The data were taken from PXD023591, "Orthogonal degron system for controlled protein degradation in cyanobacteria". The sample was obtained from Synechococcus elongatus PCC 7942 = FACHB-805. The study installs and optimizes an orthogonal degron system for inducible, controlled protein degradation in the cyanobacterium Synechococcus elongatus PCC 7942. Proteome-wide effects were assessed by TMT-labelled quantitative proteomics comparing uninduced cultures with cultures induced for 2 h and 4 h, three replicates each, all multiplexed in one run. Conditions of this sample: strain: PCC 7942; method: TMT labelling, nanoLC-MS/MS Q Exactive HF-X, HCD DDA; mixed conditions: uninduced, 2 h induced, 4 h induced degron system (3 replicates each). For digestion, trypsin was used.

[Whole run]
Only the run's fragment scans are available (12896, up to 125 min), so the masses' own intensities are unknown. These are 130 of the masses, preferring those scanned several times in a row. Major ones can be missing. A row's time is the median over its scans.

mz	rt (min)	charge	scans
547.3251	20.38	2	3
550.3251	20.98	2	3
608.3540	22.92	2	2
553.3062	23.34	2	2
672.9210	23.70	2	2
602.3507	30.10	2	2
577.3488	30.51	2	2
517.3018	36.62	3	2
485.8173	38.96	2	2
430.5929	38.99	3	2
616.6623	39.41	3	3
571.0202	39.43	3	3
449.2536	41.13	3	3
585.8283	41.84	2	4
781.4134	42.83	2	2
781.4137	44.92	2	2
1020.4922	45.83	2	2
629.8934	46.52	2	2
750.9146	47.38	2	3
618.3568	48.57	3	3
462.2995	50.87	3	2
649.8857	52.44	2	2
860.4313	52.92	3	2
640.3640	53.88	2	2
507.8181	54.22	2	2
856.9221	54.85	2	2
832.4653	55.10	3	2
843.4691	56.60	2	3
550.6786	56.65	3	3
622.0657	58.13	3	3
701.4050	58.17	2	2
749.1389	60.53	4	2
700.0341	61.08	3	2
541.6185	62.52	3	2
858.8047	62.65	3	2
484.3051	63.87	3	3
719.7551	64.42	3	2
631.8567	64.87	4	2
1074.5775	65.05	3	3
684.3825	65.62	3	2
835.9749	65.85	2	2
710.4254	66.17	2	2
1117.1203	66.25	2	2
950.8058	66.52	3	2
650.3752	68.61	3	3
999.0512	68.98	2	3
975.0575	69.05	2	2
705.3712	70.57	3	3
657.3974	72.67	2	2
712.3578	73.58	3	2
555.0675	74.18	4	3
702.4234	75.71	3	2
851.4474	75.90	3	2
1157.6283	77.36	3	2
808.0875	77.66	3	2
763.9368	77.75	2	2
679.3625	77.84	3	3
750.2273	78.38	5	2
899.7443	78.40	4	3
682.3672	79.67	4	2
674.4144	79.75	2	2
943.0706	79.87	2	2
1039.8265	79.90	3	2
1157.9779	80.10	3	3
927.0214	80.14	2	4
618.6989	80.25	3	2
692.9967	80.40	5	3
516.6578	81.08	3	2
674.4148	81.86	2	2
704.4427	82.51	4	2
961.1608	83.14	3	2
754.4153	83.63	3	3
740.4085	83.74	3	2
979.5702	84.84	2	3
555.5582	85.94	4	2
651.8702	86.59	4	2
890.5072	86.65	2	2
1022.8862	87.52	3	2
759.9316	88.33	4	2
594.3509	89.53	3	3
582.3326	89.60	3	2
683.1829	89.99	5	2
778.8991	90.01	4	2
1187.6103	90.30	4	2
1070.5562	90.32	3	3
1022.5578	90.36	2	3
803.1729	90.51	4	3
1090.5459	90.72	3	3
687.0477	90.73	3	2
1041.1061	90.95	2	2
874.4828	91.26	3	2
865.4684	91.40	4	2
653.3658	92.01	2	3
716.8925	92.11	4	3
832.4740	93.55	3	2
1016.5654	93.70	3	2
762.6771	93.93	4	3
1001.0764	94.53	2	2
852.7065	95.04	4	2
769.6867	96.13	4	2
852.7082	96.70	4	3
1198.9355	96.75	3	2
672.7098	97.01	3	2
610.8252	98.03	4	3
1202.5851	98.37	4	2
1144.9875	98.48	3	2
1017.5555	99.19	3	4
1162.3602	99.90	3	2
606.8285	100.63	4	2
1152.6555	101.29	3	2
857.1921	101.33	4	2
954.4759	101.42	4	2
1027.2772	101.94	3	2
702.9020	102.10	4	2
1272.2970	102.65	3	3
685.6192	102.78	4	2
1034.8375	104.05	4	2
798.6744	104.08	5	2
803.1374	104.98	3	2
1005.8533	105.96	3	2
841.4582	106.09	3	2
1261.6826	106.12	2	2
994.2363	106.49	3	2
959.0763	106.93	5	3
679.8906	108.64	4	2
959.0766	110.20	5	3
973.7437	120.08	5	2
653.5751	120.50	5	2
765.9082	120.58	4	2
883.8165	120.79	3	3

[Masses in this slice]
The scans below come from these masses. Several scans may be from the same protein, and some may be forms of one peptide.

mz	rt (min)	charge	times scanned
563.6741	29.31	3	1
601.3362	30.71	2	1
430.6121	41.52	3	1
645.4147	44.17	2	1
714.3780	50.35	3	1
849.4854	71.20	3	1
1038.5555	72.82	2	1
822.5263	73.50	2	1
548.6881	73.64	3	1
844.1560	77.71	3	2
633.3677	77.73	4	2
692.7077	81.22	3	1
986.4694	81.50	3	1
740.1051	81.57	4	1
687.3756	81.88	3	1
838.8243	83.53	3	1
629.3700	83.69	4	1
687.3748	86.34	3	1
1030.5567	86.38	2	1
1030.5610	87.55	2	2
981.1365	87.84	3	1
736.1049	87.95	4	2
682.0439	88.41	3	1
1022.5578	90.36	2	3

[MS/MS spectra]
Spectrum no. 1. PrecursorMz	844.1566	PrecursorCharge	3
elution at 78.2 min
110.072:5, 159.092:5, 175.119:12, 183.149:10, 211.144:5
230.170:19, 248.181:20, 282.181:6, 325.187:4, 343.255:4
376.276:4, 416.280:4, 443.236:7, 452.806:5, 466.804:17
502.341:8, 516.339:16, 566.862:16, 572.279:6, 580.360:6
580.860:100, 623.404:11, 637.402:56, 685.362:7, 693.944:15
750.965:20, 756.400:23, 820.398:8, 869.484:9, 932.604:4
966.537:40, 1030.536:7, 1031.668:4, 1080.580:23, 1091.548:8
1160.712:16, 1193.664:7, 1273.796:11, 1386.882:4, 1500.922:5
Plausible peptides:
1. [TMT6plex]-IK[TMT6plex]MTVELINPIAIEQGM[Oxidation]R - 99%
Fragment annotation:
580.860,b6++
637.402,b7++
966.537,y9-CH4SO
1080.580,y10-CH4SO
756.400,y7-CH4SO
750.965,b9++
230.170,intact tag
466.804,b4++
1160.712,b6
516.339,b5++
693.944,b8++
175.119,y1
1273.796,b7
183.149,PI-CO internal
869.484,y8-CH4SO
820.398,y7
1193.664,y11-CH4SO
443.236,y4-CH4SO
1030.536,y9
685.362,y6-CH4SO
282.181,PIA internal
572.279,y5-CH4SO
211.144,PI internal
1500.922,b9
1031.668,b5
1386.882,b8
932.604,b4
343.255,b1
325.187,INP internal
416.280,b3++

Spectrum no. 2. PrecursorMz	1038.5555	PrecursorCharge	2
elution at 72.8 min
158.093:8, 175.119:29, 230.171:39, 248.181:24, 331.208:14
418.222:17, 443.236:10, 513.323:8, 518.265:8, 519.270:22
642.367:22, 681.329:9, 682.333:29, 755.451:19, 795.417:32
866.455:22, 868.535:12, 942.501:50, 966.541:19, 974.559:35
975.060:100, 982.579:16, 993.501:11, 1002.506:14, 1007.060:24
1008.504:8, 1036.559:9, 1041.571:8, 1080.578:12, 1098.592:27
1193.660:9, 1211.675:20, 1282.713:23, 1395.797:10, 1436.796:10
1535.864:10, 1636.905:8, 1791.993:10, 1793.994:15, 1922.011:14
Plausible peptides:
1. [TMT6plex]-M[Oxidation]TVELINPIAIEQGM[Oxidation]R - 60%
Fragment annotation:
230.171,intact tag
175.119,y1
642.367,b4-CH4SO
755.451,b5-CH4SO
966.541,y9-CH4SO
982.579,b7-CH4SO
1080.578,y10-CH4SO
868.535,b6-CH4SO
443.236,y4-CH4SO
1193.660,y11-CH4SO
158.093,y1-NH3
513.323,b3-CH4SO

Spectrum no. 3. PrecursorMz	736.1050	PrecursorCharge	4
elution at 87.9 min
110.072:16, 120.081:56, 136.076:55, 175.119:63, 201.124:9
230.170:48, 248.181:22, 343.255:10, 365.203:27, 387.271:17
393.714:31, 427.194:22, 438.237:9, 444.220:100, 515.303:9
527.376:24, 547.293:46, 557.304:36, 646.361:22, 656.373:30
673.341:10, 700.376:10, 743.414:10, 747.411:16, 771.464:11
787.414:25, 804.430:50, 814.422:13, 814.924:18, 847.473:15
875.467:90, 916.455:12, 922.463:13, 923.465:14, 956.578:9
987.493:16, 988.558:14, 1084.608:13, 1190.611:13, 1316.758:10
Plausible peptides:
1. [TMT6plex]-TTDVTGAISDFTADDGSAAEMVIPGDR - 99%
Fragment annotation:
444.220,y4
875.467,b7
175.119,y1
120.081,imm F
804.430,b6
230.170,intact tag
547.293,b3
557.304,y5
656.373,y6
787.414,y7
427.194,y4-NH3
646.361,b4
747.411,b5
987.493,y9
847.473,a7
988.558,b8
1190.611,b10
916.455,y8
201.124,VT internal

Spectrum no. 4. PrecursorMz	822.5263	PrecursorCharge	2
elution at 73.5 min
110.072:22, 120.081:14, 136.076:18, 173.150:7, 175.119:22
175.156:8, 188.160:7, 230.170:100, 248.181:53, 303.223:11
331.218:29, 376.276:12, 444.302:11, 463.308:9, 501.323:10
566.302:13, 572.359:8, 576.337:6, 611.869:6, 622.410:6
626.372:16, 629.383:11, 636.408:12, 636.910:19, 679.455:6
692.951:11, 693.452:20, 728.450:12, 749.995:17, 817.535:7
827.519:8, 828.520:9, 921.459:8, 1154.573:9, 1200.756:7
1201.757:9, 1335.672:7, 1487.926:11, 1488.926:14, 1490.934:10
Plausible peptides:
1. [TMT6plex]-TIGAGVVSK[TMT6plex]ILQ - 99%
Fragment annotation:
230.170,intact tag
331.218,b1
636.408,b9++
728.450,b6
444.302,b2
692.951,b10++
303.223,a1
629.383,b5
501.323,b3
1201.757,y10 13C
572.359,b4
827.519,b7
817.535,y5
1200.756,y10

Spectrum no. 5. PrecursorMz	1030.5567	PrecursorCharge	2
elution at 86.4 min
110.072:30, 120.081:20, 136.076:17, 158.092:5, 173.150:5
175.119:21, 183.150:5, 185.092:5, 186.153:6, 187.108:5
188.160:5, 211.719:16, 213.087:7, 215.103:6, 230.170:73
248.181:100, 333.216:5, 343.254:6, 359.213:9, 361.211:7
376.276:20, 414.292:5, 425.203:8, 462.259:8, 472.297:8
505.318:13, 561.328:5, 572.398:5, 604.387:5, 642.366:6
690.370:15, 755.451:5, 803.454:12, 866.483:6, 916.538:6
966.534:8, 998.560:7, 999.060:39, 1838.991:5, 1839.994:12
Compared with scan 1, the neutral mass is about 470.35 Da lighter. The peaks in common include that scan's y1. Moved by the same mass: scan 1's b4 to 462.259 (b2 here), b5 to 561.328 (b3 here), b6 to 690.370 (b4 here), b7 to 803.454 (b5 here), b8 to 916.538 (b6 here).
Plausible peptides:
1. [TMT6plex]-MTVELINPIAIEQGM[Oxidation]R - 90%
Fragment annotation:
230.170,intact tag
175.119,y1
690.370,b4
803.454,b5
966.534,y9-CH4SO
462.259,b2
998.560,p-CH4SO++
361.211,b1
916.538,b6
561.328,b3
333.216,a1
158.092,y1-NH3

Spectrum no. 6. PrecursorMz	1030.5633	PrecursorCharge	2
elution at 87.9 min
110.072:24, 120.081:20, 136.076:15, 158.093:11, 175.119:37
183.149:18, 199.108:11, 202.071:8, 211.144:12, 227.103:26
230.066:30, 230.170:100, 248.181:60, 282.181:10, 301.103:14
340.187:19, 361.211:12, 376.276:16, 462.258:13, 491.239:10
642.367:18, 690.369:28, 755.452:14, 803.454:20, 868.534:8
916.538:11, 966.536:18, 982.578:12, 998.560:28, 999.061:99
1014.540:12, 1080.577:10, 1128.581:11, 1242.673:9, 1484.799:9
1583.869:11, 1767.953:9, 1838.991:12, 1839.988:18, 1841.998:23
The same precursor as scan 5, but 2 min later. Recurring here: scan 5's b1, b2, b4, b5, b6 and y1.
Plausible peptides:
1. [TMT6plex]-MTVELINPIAIEQGM[Oxidation]R - 85%
Fragment annotation:
230.170,intact tag
175.119,y1
690.369,b4
998.560,p-CH4SO++
803.454,b5
966.536,y9-CH4SO
462.258,b2
361.211,b1
158.093,y1-NH3
916.538,b6
1080.577,y10-CH4SO

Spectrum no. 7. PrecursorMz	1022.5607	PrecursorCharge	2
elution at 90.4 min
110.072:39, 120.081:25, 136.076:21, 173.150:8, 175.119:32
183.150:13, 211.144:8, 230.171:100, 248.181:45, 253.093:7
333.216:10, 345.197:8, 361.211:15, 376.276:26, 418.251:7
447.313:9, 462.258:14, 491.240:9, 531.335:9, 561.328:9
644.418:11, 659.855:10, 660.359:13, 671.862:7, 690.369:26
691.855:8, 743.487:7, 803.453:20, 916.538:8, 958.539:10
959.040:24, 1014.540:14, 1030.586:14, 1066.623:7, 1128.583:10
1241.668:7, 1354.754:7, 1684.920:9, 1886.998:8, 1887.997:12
Against scan 5, the neutral mass is about 15.99 Da lighter. Recurring here: that scan's b1, b2, b3, b4, b5, b6 and y1.
Plausible peptides:
1. [TMT6plex]-MTVELINPIAIEQGMR - 99%
Fragment annotation:
230.171,intact tag
175.119,y1
690.369,b4
803.453,b5
361.211,b1
1014.540,y9
1030.586,b7
462.258,b2
333.216,a1
1128.583,y10
491.240,y4
561.328,b3
916.538,b6
1354.754,y12
1241.668,y11

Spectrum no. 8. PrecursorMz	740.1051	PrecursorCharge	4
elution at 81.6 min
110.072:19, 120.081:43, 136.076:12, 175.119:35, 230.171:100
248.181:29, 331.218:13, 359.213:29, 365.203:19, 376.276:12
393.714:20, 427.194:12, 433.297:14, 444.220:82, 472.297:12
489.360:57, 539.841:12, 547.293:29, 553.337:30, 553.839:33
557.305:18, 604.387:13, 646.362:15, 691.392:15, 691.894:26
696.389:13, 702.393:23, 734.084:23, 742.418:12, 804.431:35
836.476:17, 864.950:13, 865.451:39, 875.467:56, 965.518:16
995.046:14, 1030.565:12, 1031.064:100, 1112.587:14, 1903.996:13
Relative to scan 3, the neutral mass is about 16.00 Da heavier. The peaks in common include scan 3's b3, b4, b6, b7, y1, y4 and y5.
Plausible peptides:
1. [TMT6plex]-TTDVTGAISDFTADDGSAAEM[Oxidation]VIPGDR - 90%
Fragment annotation:
230.171,intact tag
444.220,y4
875.467,b7
120.081,imm F
175.119,y1
804.431,b6
547.293,b3
557.305,y5
646.362,b4
331.218,b1
427.194,y4-NH3
Another precursor seems to contribute: [TMT6plex]-EIK[TMT6plex]FEFETMDK[TMT6plex]L, charge 3, m/z 739.76; its peaks: b2 472.297, y2 489.360, y3 604.387, y5 836.476, y6 965.518, y7 1112.587

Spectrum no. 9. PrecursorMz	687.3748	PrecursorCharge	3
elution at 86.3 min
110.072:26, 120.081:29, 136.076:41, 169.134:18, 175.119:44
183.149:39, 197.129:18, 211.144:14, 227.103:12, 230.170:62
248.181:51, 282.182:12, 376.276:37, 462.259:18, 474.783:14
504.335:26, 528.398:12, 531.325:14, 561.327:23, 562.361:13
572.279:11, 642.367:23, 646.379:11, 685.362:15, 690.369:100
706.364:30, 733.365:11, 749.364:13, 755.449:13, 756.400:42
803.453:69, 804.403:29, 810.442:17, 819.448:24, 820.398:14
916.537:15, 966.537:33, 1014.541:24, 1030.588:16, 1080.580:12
Same neutral mass as scan 5, in a different charge state and at about the same time. Recurring here: scan 5's b2, b3, b4, b5, b6 and y1.
Plausible peptides:
1. [TMT6plex]-MTVELINPIAIEQGM[Oxidation]R - 99%
Fragment annotation:
690.369,b4
803.453,b5
230.170,intact tag
175.119,y1
756.400,y7-CH4SO
966.537,y9-CH4SO
561.327,b3
462.259,b2
1030.588,b7
916.537,b6
685.362,y6-CH4SO
820.398,y7
749.364,y6
282.182,PIA internal
1080.580,y10-CH4SO
572.279,y5-CH4SO

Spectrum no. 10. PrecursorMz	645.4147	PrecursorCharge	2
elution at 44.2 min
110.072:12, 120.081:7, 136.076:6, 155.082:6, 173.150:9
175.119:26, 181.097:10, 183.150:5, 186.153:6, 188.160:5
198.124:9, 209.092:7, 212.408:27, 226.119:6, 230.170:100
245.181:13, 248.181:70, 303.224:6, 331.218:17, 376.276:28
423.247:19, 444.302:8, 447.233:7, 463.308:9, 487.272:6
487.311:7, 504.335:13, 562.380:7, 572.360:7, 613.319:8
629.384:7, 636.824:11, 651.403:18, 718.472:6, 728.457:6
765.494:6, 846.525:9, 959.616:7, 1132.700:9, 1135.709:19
Against scan 4, the neutral mass is about 354.22 Da lighter. The peaks in common include that scan's b1, b2, b4, b5 and b6. Shifted by that mass: scan 4's y5 to 463.308 (y2 here), y10 to 846.525 (y7 here).
Plausible peptides:
1. [TMT6plex]-TIGAGVVSK[TMT6plex] - 99%
Fragment annotation:
230.170,intact tag
376.276,y1
331.218,b1
463.308,y2
846.525,y7
444.302,b2
572.360,b4
562.380,y3
629.384,b5
959.616,y8
718.472,y5
303.224,a1
728.457,b6

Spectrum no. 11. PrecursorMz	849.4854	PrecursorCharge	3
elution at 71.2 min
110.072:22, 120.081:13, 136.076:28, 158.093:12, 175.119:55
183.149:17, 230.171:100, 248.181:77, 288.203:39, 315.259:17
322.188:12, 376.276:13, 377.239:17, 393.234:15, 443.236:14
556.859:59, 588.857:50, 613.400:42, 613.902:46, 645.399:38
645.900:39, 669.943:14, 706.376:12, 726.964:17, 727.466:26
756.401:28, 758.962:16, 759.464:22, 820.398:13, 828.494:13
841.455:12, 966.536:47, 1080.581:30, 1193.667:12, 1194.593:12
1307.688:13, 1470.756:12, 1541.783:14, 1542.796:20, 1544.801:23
Relative to scan 1, this peptide measures about 15.99 Da heavier. Recurring here: that scan's y1 and y7. Shifted by that mass, divided by the ion's charge: that scan's b6++ to 588.857, b7++ to 645.399, b9++ to 758.962.
Plausible peptides:
1. [TMT6plex]-IK[TMT6plex]M[Oxidation]TVELINPIAIEQGM[Oxidation]R - 90%
Fragment annotation:
230.171,intact tag
175.119,y1
588.857,b6++
966.536,y9-CH4SO
645.900,b7++ 13C
645.399,b7++
1080.581,y10-CH4SO
756.401,y7-CH4SO
759.464,b9++ 13C
315.259,a1
758.962,b9++
443.236,y4-CH4SO
820.398,y7
841.455,y15-H2O++
158.093,y1-NH3
1193.667,y11-CH4SO

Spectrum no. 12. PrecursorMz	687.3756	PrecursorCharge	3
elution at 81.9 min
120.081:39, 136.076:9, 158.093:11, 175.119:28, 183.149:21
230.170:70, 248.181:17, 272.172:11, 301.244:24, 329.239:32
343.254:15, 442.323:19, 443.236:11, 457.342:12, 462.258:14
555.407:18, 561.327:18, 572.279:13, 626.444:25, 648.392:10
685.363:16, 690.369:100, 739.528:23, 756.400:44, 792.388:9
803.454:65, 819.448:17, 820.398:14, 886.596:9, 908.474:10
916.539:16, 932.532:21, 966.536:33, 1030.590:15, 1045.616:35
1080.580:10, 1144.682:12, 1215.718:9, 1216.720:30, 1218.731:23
The same precursor as scan 9, but 4 min earlier. The peaks in common include scan 9's b2, b3, b4, b5, b6, b7, y1 and y7.
Plausible peptides:
1. [TMT6plex]-MTVELINPIAIEQGM[Oxidation]R - 99%
Fragment annotation:
690.369,b4
230.170,intact tag
803.454,b5
756.400,y7-CH4SO
966.536,y9-CH4SO
175.119,y1
561.327,b3
685.363,y6-CH4SO
916.539,b6
1030.590,b7
462.258,b2
820.398,y7
572.279,y5-CH4SO
443.236,y4-CH4SO
158.093,y1-NH3
1080.580,y10-CH4SO
Another precursor seems to contribute: [TMT6plex]-VILALFQQGR, charge 2, m/z 687.43; its peaks: b2 442.323, b3 555.407, b4 626.444, b5 739.528, y7 819.448, b6 886.596, y8 932.532, y9 1045.616

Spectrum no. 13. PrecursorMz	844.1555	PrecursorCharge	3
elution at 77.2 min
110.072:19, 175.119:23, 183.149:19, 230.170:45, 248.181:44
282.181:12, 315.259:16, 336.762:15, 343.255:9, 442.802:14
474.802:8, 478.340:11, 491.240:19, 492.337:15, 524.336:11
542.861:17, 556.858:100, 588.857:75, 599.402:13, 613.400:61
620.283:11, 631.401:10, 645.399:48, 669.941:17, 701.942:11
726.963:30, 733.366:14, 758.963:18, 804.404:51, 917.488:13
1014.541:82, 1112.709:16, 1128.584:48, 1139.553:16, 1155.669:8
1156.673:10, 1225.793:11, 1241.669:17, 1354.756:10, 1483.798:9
Against scan 11, the neutral mass is about 15.99 Da lighter. Shared peaks include that scan's b6++, b7++, b9++ and y1. Moved by the same mass: scan 11's y7 to 804.404.
Plausible peptides:
1. [TMT6plex]-IK[TMT6plex]M[Oxidation]TVELINPIAIEQGMR - 99%
Fragment annotation:
1014.541,y9
588.857,b6++
804.404,y7
1128.584,y10
645.399,b7++
230.170,intact tag
175.119,y1
491.240,y4
758.963,b9++
1241.669,y11
315.259,a1
1112.709,b6-CH4SO
733.366,y6
917.488,y8
282.181,PIA internal
1225.793,b7-CH4SO
701.942,b8++
524.336,b5++
620.283,y5
1354.756,y12
343.255,b1
1483.798,y13
474.802,b4++

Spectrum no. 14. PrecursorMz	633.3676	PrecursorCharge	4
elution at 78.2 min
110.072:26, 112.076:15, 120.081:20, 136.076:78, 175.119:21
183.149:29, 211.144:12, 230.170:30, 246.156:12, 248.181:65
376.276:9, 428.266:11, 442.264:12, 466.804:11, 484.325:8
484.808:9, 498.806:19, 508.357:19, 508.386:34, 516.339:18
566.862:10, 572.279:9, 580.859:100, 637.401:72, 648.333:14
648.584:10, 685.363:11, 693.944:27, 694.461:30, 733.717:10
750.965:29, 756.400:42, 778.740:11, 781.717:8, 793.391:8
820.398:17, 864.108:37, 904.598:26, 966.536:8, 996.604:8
Same neutral mass as scan 1, in a different charge state and at about the same time. Recurring here: that scan's b4++, b5++, b6++, b7++, b8++, b9++, y1 and y7.
Plausible peptides:
1. [TMT6plex]-IK[TMT6plex]MTVELINPIAIEQGM[Oxidation]R - 90%
Fragment annotation:
580.859,b6++
637.401,b7++
756.400,y7-CH4SO
230.170,intact tag
750.965,b9++
693.944,b8++
175.119,y1
516.339,b5++
820.398,y7
466.804,b4++
685.363,y6-CH4SO
572.279,y5-CH4SO
966.536,y9-CH4SO
Another precursor seems to contribute: [TMT6plex]-RPAESLLPLPLPLVR, charge 3, m/z 634.07; its peaks: y4 484.325, y6 694.461, y8 904.598, b7 996.604

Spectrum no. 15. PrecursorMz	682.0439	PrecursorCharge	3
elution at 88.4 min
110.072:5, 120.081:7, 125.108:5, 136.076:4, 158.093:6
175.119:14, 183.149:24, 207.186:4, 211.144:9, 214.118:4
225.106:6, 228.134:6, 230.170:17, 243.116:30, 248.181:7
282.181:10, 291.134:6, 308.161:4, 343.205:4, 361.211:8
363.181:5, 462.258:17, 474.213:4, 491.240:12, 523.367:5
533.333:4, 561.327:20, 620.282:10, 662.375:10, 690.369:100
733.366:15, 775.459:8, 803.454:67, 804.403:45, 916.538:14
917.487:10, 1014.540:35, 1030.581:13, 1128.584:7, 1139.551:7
The same neutral mass as scan 7, at another charge, but 2 min earlier. Shared peaks include scan 7's b4, b5, b6, b7, y1, y4, y9 and y10.
Plausible peptides:
1. [TMT6plex]-MTVELINPIAIEQGMR - 99%
Fragment annotation:
690.369,b4
803.454,b5
804.403,y7
1014.540,y9
183.149,PI-CO internal
561.327,b3
462.258,b2
230.170,intact tag
733.366,y6
175.119,y1
916.538,b6
1030.581,b7
491.240,y4
620.282,y5
282.181,PIA internal
662.375,a4
917.487,y8
211.144,PI internal
361.211,b1
775.459,a5
1128.584,y10
228.134,IN internal
158.093,y1-NH3
363.181,y3
533.333,a3
474.213,y4-NH3

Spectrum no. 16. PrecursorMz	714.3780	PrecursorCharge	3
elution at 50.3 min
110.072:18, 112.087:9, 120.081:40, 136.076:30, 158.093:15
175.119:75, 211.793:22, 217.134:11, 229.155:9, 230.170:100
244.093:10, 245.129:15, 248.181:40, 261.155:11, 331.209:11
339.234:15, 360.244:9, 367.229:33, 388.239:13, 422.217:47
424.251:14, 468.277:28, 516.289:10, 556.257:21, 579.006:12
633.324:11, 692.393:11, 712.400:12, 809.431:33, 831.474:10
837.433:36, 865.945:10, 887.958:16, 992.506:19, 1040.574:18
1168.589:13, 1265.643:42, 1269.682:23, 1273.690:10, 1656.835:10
Plausible peptides:
1. [TMT6plex]-HTPFFPGYRPQFYVR - 90%
Fragment annotation:
230.170,intact tag
175.119,y1
1265.643,y10-NH3
120.081,imm F
837.433,y13++
367.229,b1
809.431,y6
136.076,imm Y
468.277,b2
110.072,imm H
887.958,y14++
339.234,a1
245.129,PF internal
158.093,y1-NH3
1168.589,y9-NH3
712.400,b4
633.324,y10-NH3++
217.134,PF-CO internal
1656.835,y13-NH3
112.087,imm R-NH3

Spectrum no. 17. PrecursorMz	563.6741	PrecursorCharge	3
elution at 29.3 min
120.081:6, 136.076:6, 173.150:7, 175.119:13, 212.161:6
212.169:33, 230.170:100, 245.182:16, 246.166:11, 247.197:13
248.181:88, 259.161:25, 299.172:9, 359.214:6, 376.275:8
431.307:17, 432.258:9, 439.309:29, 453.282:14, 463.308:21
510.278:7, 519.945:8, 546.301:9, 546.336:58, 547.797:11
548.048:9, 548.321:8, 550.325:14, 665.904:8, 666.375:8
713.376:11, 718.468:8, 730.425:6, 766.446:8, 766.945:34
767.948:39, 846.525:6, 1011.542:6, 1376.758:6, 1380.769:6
Compared with scan 10, this peptide measures about 399.19 Da heavier. The peaks in common include that scan's y1, y2, y5 and y7.
Plausible peptides:
1. [TMT6plex]-EGGRTIGAGVVSK[TMT6plex] - 90%
Fragment annotation:
230.170,intact tag
463.308,y2
713.376,b5-NH3
376.275,y1
665.904,y12++
718.468,y5
846.525,y7
1011.542,b9-NH3
359.214,b1

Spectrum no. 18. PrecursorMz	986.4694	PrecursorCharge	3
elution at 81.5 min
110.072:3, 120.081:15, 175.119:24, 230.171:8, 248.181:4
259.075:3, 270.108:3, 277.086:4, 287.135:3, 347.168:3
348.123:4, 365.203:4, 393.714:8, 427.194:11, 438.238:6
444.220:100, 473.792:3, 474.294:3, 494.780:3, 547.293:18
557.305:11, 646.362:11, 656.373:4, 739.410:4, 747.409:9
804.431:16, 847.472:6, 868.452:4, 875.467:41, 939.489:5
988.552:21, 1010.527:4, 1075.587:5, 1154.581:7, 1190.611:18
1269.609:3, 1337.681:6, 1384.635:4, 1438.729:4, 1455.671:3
The same neutral mass as scan 8, at another charge and at about the same time. The peaks in common include scan 8's b3, b4, b6, b7, y1, y4 and y5.
Plausible peptides:
1. [TMT6plex]-TTDVTGAISDFTADDGSAAEM[Oxidation]VIPGDR - 99%
Fragment annotation:
444.220,y4
875.467,b7
175.119,y1
988.552,b8
547.293,b3
1190.611,b10
804.431,b6
120.081,imm F
646.362,b4
557.305,y5
427.194,y4-NH3
747.409,b5
230.171,intact tag
1154.581,y12-CH4SO
847.472,a7
1337.681,b11
939.489,y9-CH4SO
1075.587,b9
1010.527,y10-CH4SO
1384.635,y14-CH4SO
348.123,AEM[Oxidation] internal
1438.729,b12
739.410,y7-CH4SO
868.452,y8-CH4SO
656.373,y6
277.086,EM[Oxidation] internal
1269.609,y13-CH4SO
287.135,GSAA internal
270.108,PGD internal
259.075,EM[Oxidation]-H2O internal
1455.671,y15-CH4SO
347.168,y3

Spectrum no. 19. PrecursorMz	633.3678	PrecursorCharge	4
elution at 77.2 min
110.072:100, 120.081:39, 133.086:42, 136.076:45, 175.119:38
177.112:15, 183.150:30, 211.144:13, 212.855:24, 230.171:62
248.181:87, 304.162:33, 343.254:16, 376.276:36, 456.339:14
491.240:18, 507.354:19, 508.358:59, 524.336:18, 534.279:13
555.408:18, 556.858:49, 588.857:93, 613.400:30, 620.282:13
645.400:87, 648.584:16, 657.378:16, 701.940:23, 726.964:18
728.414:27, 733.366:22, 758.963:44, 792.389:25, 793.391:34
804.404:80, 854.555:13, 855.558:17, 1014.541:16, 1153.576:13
The same neutral mass as scan 13, at another charge and at about the same time. Shared peaks include scan 13's b8++, b9++, y1, y4, y5, y6, y7 and y9.
Plausible peptides:
1. [TMT6plex]-IK[TMT6plex]M[Oxidation]TVELINPIAIEQGMR - 99%
Fragment annotation:
588.857,b6++
645.400,b7++
804.404,y7
230.171,intact tag
758.963,b9++
175.119,y1
701.940,b8++
733.366,y6
524.336,b5++
491.240,y4
343.254,b1
1014.541,y9
620.282,y5

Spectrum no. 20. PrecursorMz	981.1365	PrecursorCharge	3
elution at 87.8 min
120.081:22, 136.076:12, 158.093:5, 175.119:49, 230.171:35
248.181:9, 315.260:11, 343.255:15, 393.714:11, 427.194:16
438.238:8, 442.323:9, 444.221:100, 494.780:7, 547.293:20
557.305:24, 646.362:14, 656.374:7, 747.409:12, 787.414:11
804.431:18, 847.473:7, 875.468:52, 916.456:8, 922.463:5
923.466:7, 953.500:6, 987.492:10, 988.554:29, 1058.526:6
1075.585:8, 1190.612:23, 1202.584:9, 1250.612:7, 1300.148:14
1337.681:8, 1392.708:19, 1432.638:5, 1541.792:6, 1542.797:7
Same neutral mass as scan 3, in a different charge state and at about the same time. Recurring here: that scan's b10, y1, y4, y5, y6, y7, y8 and y9.
Plausible peptides:
1. [TMT6plex]-TTDVTGAISDFTADDGSAAEMVIPGDR - 99%
Fragment annotation:
444.221,y4
875.468,b7
175.119,y1
230.171,intact tag
988.554,b8
557.305,y5
1190.612,b10
120.081,imm F
547.293,b3
804.431,b6
427.194,y4-NH3
646.362,b4
747.409,b5
787.414,y7
987.492,y9
1202.584,y12
1337.681,b11
916.456,y8
1075.585,b9
656.374,y6
847.473,a7
1058.526,y10
158.093,y1-NH3
1432.638,y14

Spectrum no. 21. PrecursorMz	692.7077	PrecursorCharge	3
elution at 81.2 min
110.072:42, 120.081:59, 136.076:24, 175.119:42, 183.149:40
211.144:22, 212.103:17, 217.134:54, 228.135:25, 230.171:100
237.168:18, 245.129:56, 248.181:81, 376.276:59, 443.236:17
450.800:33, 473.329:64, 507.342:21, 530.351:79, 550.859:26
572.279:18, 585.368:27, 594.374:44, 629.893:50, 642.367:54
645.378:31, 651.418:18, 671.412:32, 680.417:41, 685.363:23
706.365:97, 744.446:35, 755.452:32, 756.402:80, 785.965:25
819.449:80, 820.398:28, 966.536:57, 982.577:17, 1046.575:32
Against scan 6, the neutral mass is about 15.99 Da heavier. The peaks in common include scan 6's y1. Moved by the same mass: scan 6's b4 to 706.365, b5 to 819.449.
Plausible peptides:
1. [TMT6plex]-M[Oxidation]TVELINPIAIEQGM[Oxidation]R - 90%
Fragment annotation:
230.171,intact tag
706.365,b4
756.402,y7-CH4SO
819.449,b5
966.536,y9-CH4SO
642.367,b4-CH4SO
175.119,y1
755.452,b5-CH4SO
1046.575,b7
820.398,y7
685.363,y6-CH4SO
572.279,y5-CH4SO
443.236,y4-CH4SO
982.577,b7-CH4SO

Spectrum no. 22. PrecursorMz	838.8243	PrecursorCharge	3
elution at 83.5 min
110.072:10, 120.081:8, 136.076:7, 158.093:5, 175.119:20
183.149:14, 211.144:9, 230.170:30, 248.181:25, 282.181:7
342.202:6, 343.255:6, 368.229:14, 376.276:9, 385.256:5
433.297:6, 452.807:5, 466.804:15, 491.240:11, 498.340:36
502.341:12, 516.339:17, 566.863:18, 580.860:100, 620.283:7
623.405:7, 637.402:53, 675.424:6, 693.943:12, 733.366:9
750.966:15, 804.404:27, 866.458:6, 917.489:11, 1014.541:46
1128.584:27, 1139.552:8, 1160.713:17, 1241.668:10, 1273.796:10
Relative to scan 14, the neutral mass is about 15.99 Da lighter. The peaks in common include that scan's b4++, b5++, b6++, b7++, b8++, b9++ and y1. Shifted by that mass: scan 14's y7 to 804.404.
Plausible peptides:
1. [TMT6plex]-IK[TMT6plex]MTVELINPIAIEQGMR - 99%
Fragment annotation:
580.860,b6++
637.402,b7++
1014.541,y9
230.170,intact tag
1128.584,y10
804.404,y7
175.119,y1
1160.713,b6
516.339,b5++
466.804,b4++
750.966,b9++
183.149,PI-CO internal
693.943,b8++
917.489,y8
491.240,y4
1273.796,b7
1241.668,y11
211.144,PI internal
733.366,y6
282.181,PIA internal
620.283,y5
342.202,VEL internal
343.255,b1
158.093,y1-NH3

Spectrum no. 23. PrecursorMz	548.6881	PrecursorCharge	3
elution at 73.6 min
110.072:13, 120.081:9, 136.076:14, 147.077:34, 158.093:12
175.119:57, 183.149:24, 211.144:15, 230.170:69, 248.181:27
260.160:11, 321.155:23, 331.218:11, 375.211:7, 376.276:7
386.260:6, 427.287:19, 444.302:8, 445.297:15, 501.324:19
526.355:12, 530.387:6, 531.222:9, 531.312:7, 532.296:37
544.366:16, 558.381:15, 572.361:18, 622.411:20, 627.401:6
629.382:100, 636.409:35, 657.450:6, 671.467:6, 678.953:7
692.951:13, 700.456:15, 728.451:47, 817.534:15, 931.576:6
Same neutral mass as scan 4, at another charge and at about the same time. Recurring here: that scan's b2, b3, b4, b5, b6, b9++, b10++ and y5.
Plausible peptides:
1. [TMT6plex]-TIGAGVVSK[TMT6plex]ILQ - 99%
Fragment annotation:
629.382,b5
230.170,intact tag
728.451,b6
636.409,b9++
147.077,y1
501.324,b3
572.361,b4
544.366,a4
558.381,SK[TMT6plex]I internal
817.534,y5
700.456,a6
692.951,b10++
331.218,b1
260.160,y2
444.302,b2
627.401,b9-H2O++
657.450,VSK[TMT6plex]I internal
671.467,SK[TMT6plex]IL internal

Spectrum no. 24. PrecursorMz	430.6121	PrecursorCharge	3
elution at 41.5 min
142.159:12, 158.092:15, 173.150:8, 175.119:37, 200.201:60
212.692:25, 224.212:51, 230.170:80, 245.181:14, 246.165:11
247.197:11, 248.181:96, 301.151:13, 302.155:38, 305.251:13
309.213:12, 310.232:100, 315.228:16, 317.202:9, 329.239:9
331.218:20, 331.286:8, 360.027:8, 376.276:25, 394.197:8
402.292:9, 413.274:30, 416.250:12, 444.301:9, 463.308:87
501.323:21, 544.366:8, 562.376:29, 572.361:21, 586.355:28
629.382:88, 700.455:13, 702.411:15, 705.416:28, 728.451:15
Same neutral mass as scan 10, at another charge, but 3 min earlier. The peaks in common include scan 10's b1, b2, b4, b5, b6, y1, y2 and y3.
Plausible peptides:
1. [TMT6plex]-TIGAGVVSK[TMT6plex] - 99%
Fragment annotation:
629.382,b5
463.308,y2
230.170,intact tag
562.376,y3
376.276,y1
572.361,b4
501.323,b3
331.218,b1
728.451,b6
700.455,y5-H2O
444.301,b2
544.366,y3-H2O

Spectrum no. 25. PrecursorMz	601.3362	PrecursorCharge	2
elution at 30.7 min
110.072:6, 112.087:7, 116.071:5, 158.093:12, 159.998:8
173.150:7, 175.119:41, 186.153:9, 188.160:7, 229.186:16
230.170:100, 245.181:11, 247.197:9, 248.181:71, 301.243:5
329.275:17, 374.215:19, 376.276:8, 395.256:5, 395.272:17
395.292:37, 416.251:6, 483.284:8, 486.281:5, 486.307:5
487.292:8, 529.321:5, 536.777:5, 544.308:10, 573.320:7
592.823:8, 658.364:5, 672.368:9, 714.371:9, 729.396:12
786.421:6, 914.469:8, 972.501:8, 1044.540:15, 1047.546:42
Plausible peptides:
1. [TMT6plex]-WQQGQGLR - 99%
Fragment annotation:
230.170,intact tag
175.119,y1
729.396,b4
158.093,y1-NH3
544.308,b2
672.368,b3
914.469,b6
592.823,p-NH3++
112.087,imm R-NH3
786.421,y7
416.251,b1
658.364,y6

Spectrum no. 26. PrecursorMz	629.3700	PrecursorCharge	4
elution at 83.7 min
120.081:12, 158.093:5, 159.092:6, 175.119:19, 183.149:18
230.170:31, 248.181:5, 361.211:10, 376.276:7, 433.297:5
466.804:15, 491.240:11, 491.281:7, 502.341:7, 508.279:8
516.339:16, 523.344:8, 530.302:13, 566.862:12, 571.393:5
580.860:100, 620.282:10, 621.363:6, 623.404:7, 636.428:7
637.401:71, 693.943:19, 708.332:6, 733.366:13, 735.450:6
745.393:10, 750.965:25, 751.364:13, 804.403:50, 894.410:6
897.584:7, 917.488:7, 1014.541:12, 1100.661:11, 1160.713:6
The same neutral mass as scan 22, at another charge and at about the same time. The peaks in common include scan 22's b9++, y1, y4, y5, y6, y7, y8 and y9.
Plausible peptides:
1. [TMT6plex]-IK[TMT6plex]MTVELINPIAIEQGMR - 99%
Fragment annotation:
580.860,b6++
637.401,b7++
804.403,y7
230.170,intact tag
750.965,b9++
175.119,y1
693.943,b8++
516.339,b5++
466.804,b4++
733.366,y6
1014.541,y9
491.240,y4
620.282,y5
917.488,y8
1160.713,b6
158.093,y1-NH3

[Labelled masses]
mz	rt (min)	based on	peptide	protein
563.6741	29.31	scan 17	[TMT6plex]-EGGRTIGAGVVSK[TMT6plex]	tuf
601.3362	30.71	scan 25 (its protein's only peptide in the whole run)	[TMT6plex]-WQQGQGLR	Uncharacterized protein (Q31MB3) (rests on one peptide)
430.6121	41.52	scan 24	[TMT6plex]-TIGAGVVSK[TMT6plex]	tuf
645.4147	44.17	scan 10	[TMT6plex]-TIGAGVVSK[TMT6plex]	tuf
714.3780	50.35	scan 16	[TMT6plex]-HTPFFPGYRPQFYVR	tuf
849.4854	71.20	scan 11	[TMT6plex]-IK[TMT6plex]M[Oxidation]TVELINPIAIEQGM[Oxidation]R	tuf
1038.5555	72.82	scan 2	[TMT6plex]-M[Oxidation]TVELINPIAIEQGM[Oxidation]R (uncertain)	tuf, if the peptide is right
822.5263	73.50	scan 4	[TMT6plex]-TIGAGVVSK[TMT6plex]ILQ	tuf
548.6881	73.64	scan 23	[TMT6plex]-TIGAGVVSK[TMT6plex]ILQ	tuf
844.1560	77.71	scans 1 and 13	[TMT6plex]-IK[TMT6plex]M[Oxidation]TVELINPIAIEQGMR	tuf
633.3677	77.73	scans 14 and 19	[TMT6plex]-IK[TMT6plex]M[Oxidation]TVELINPIAIEQGMR	tuf
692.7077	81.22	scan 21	[TMT6plex]-M[Oxidation]TVELINPIAIEQGM[Oxidation]R	tuf
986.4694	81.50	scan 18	[TMT6plex]-TTDVTGAISDFTADDGSAAEM[Oxidation]VIPGDR	tuf
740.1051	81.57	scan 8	[TMT6plex]-TTDVTGAISDFTADDGSAAEM[Oxidation]VIPGDR	tuf
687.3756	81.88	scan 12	[TMT6plex]-MTVELINPIAIEQGM[Oxidation]R	tuf
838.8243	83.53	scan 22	[TMT6plex]-IK[TMT6plex]MTVELINPIAIEQGMR	tuf
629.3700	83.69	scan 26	[TMT6plex]-IK[TMT6plex]MTVELINPIAIEQGMR	tuf
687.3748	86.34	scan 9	[TMT6plex]-MTVELINPIAIEQGM[Oxidation]R	tuf
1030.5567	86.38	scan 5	[TMT6plex]-MTVELINPIAIEQGM[Oxidation]R	tuf
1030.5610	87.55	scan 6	[TMT6plex]-MTVELINPIAIEQGM[Oxidation]R	tuf
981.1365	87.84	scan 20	[TMT6plex]-TTDVTGAISDFTADDGSAAEMVIPGDR	tuf
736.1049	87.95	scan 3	[TMT6plex]-TTDVTGAISDFTADDGSAAEMVIPGDR	tuf
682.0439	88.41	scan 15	[TMT6plex]-MTVELINPIAIEQGMR	tuf
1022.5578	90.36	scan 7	[TMT6plex]-MTVELINPIAIEQGMR	tuf

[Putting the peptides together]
- Scans 1, 3, 4, 5, 6, 7, 8, 9, 10, 11, 12, 13, 14, 15, 16, 17, 18, 19, 20, 21, 22, 23, 24 and 26: 7 peptides of Elongation factor Tu (tuf, P33171). These scans cover residues 330-389 and 394-409 of its 409 residues. Scan 2 may belong here too.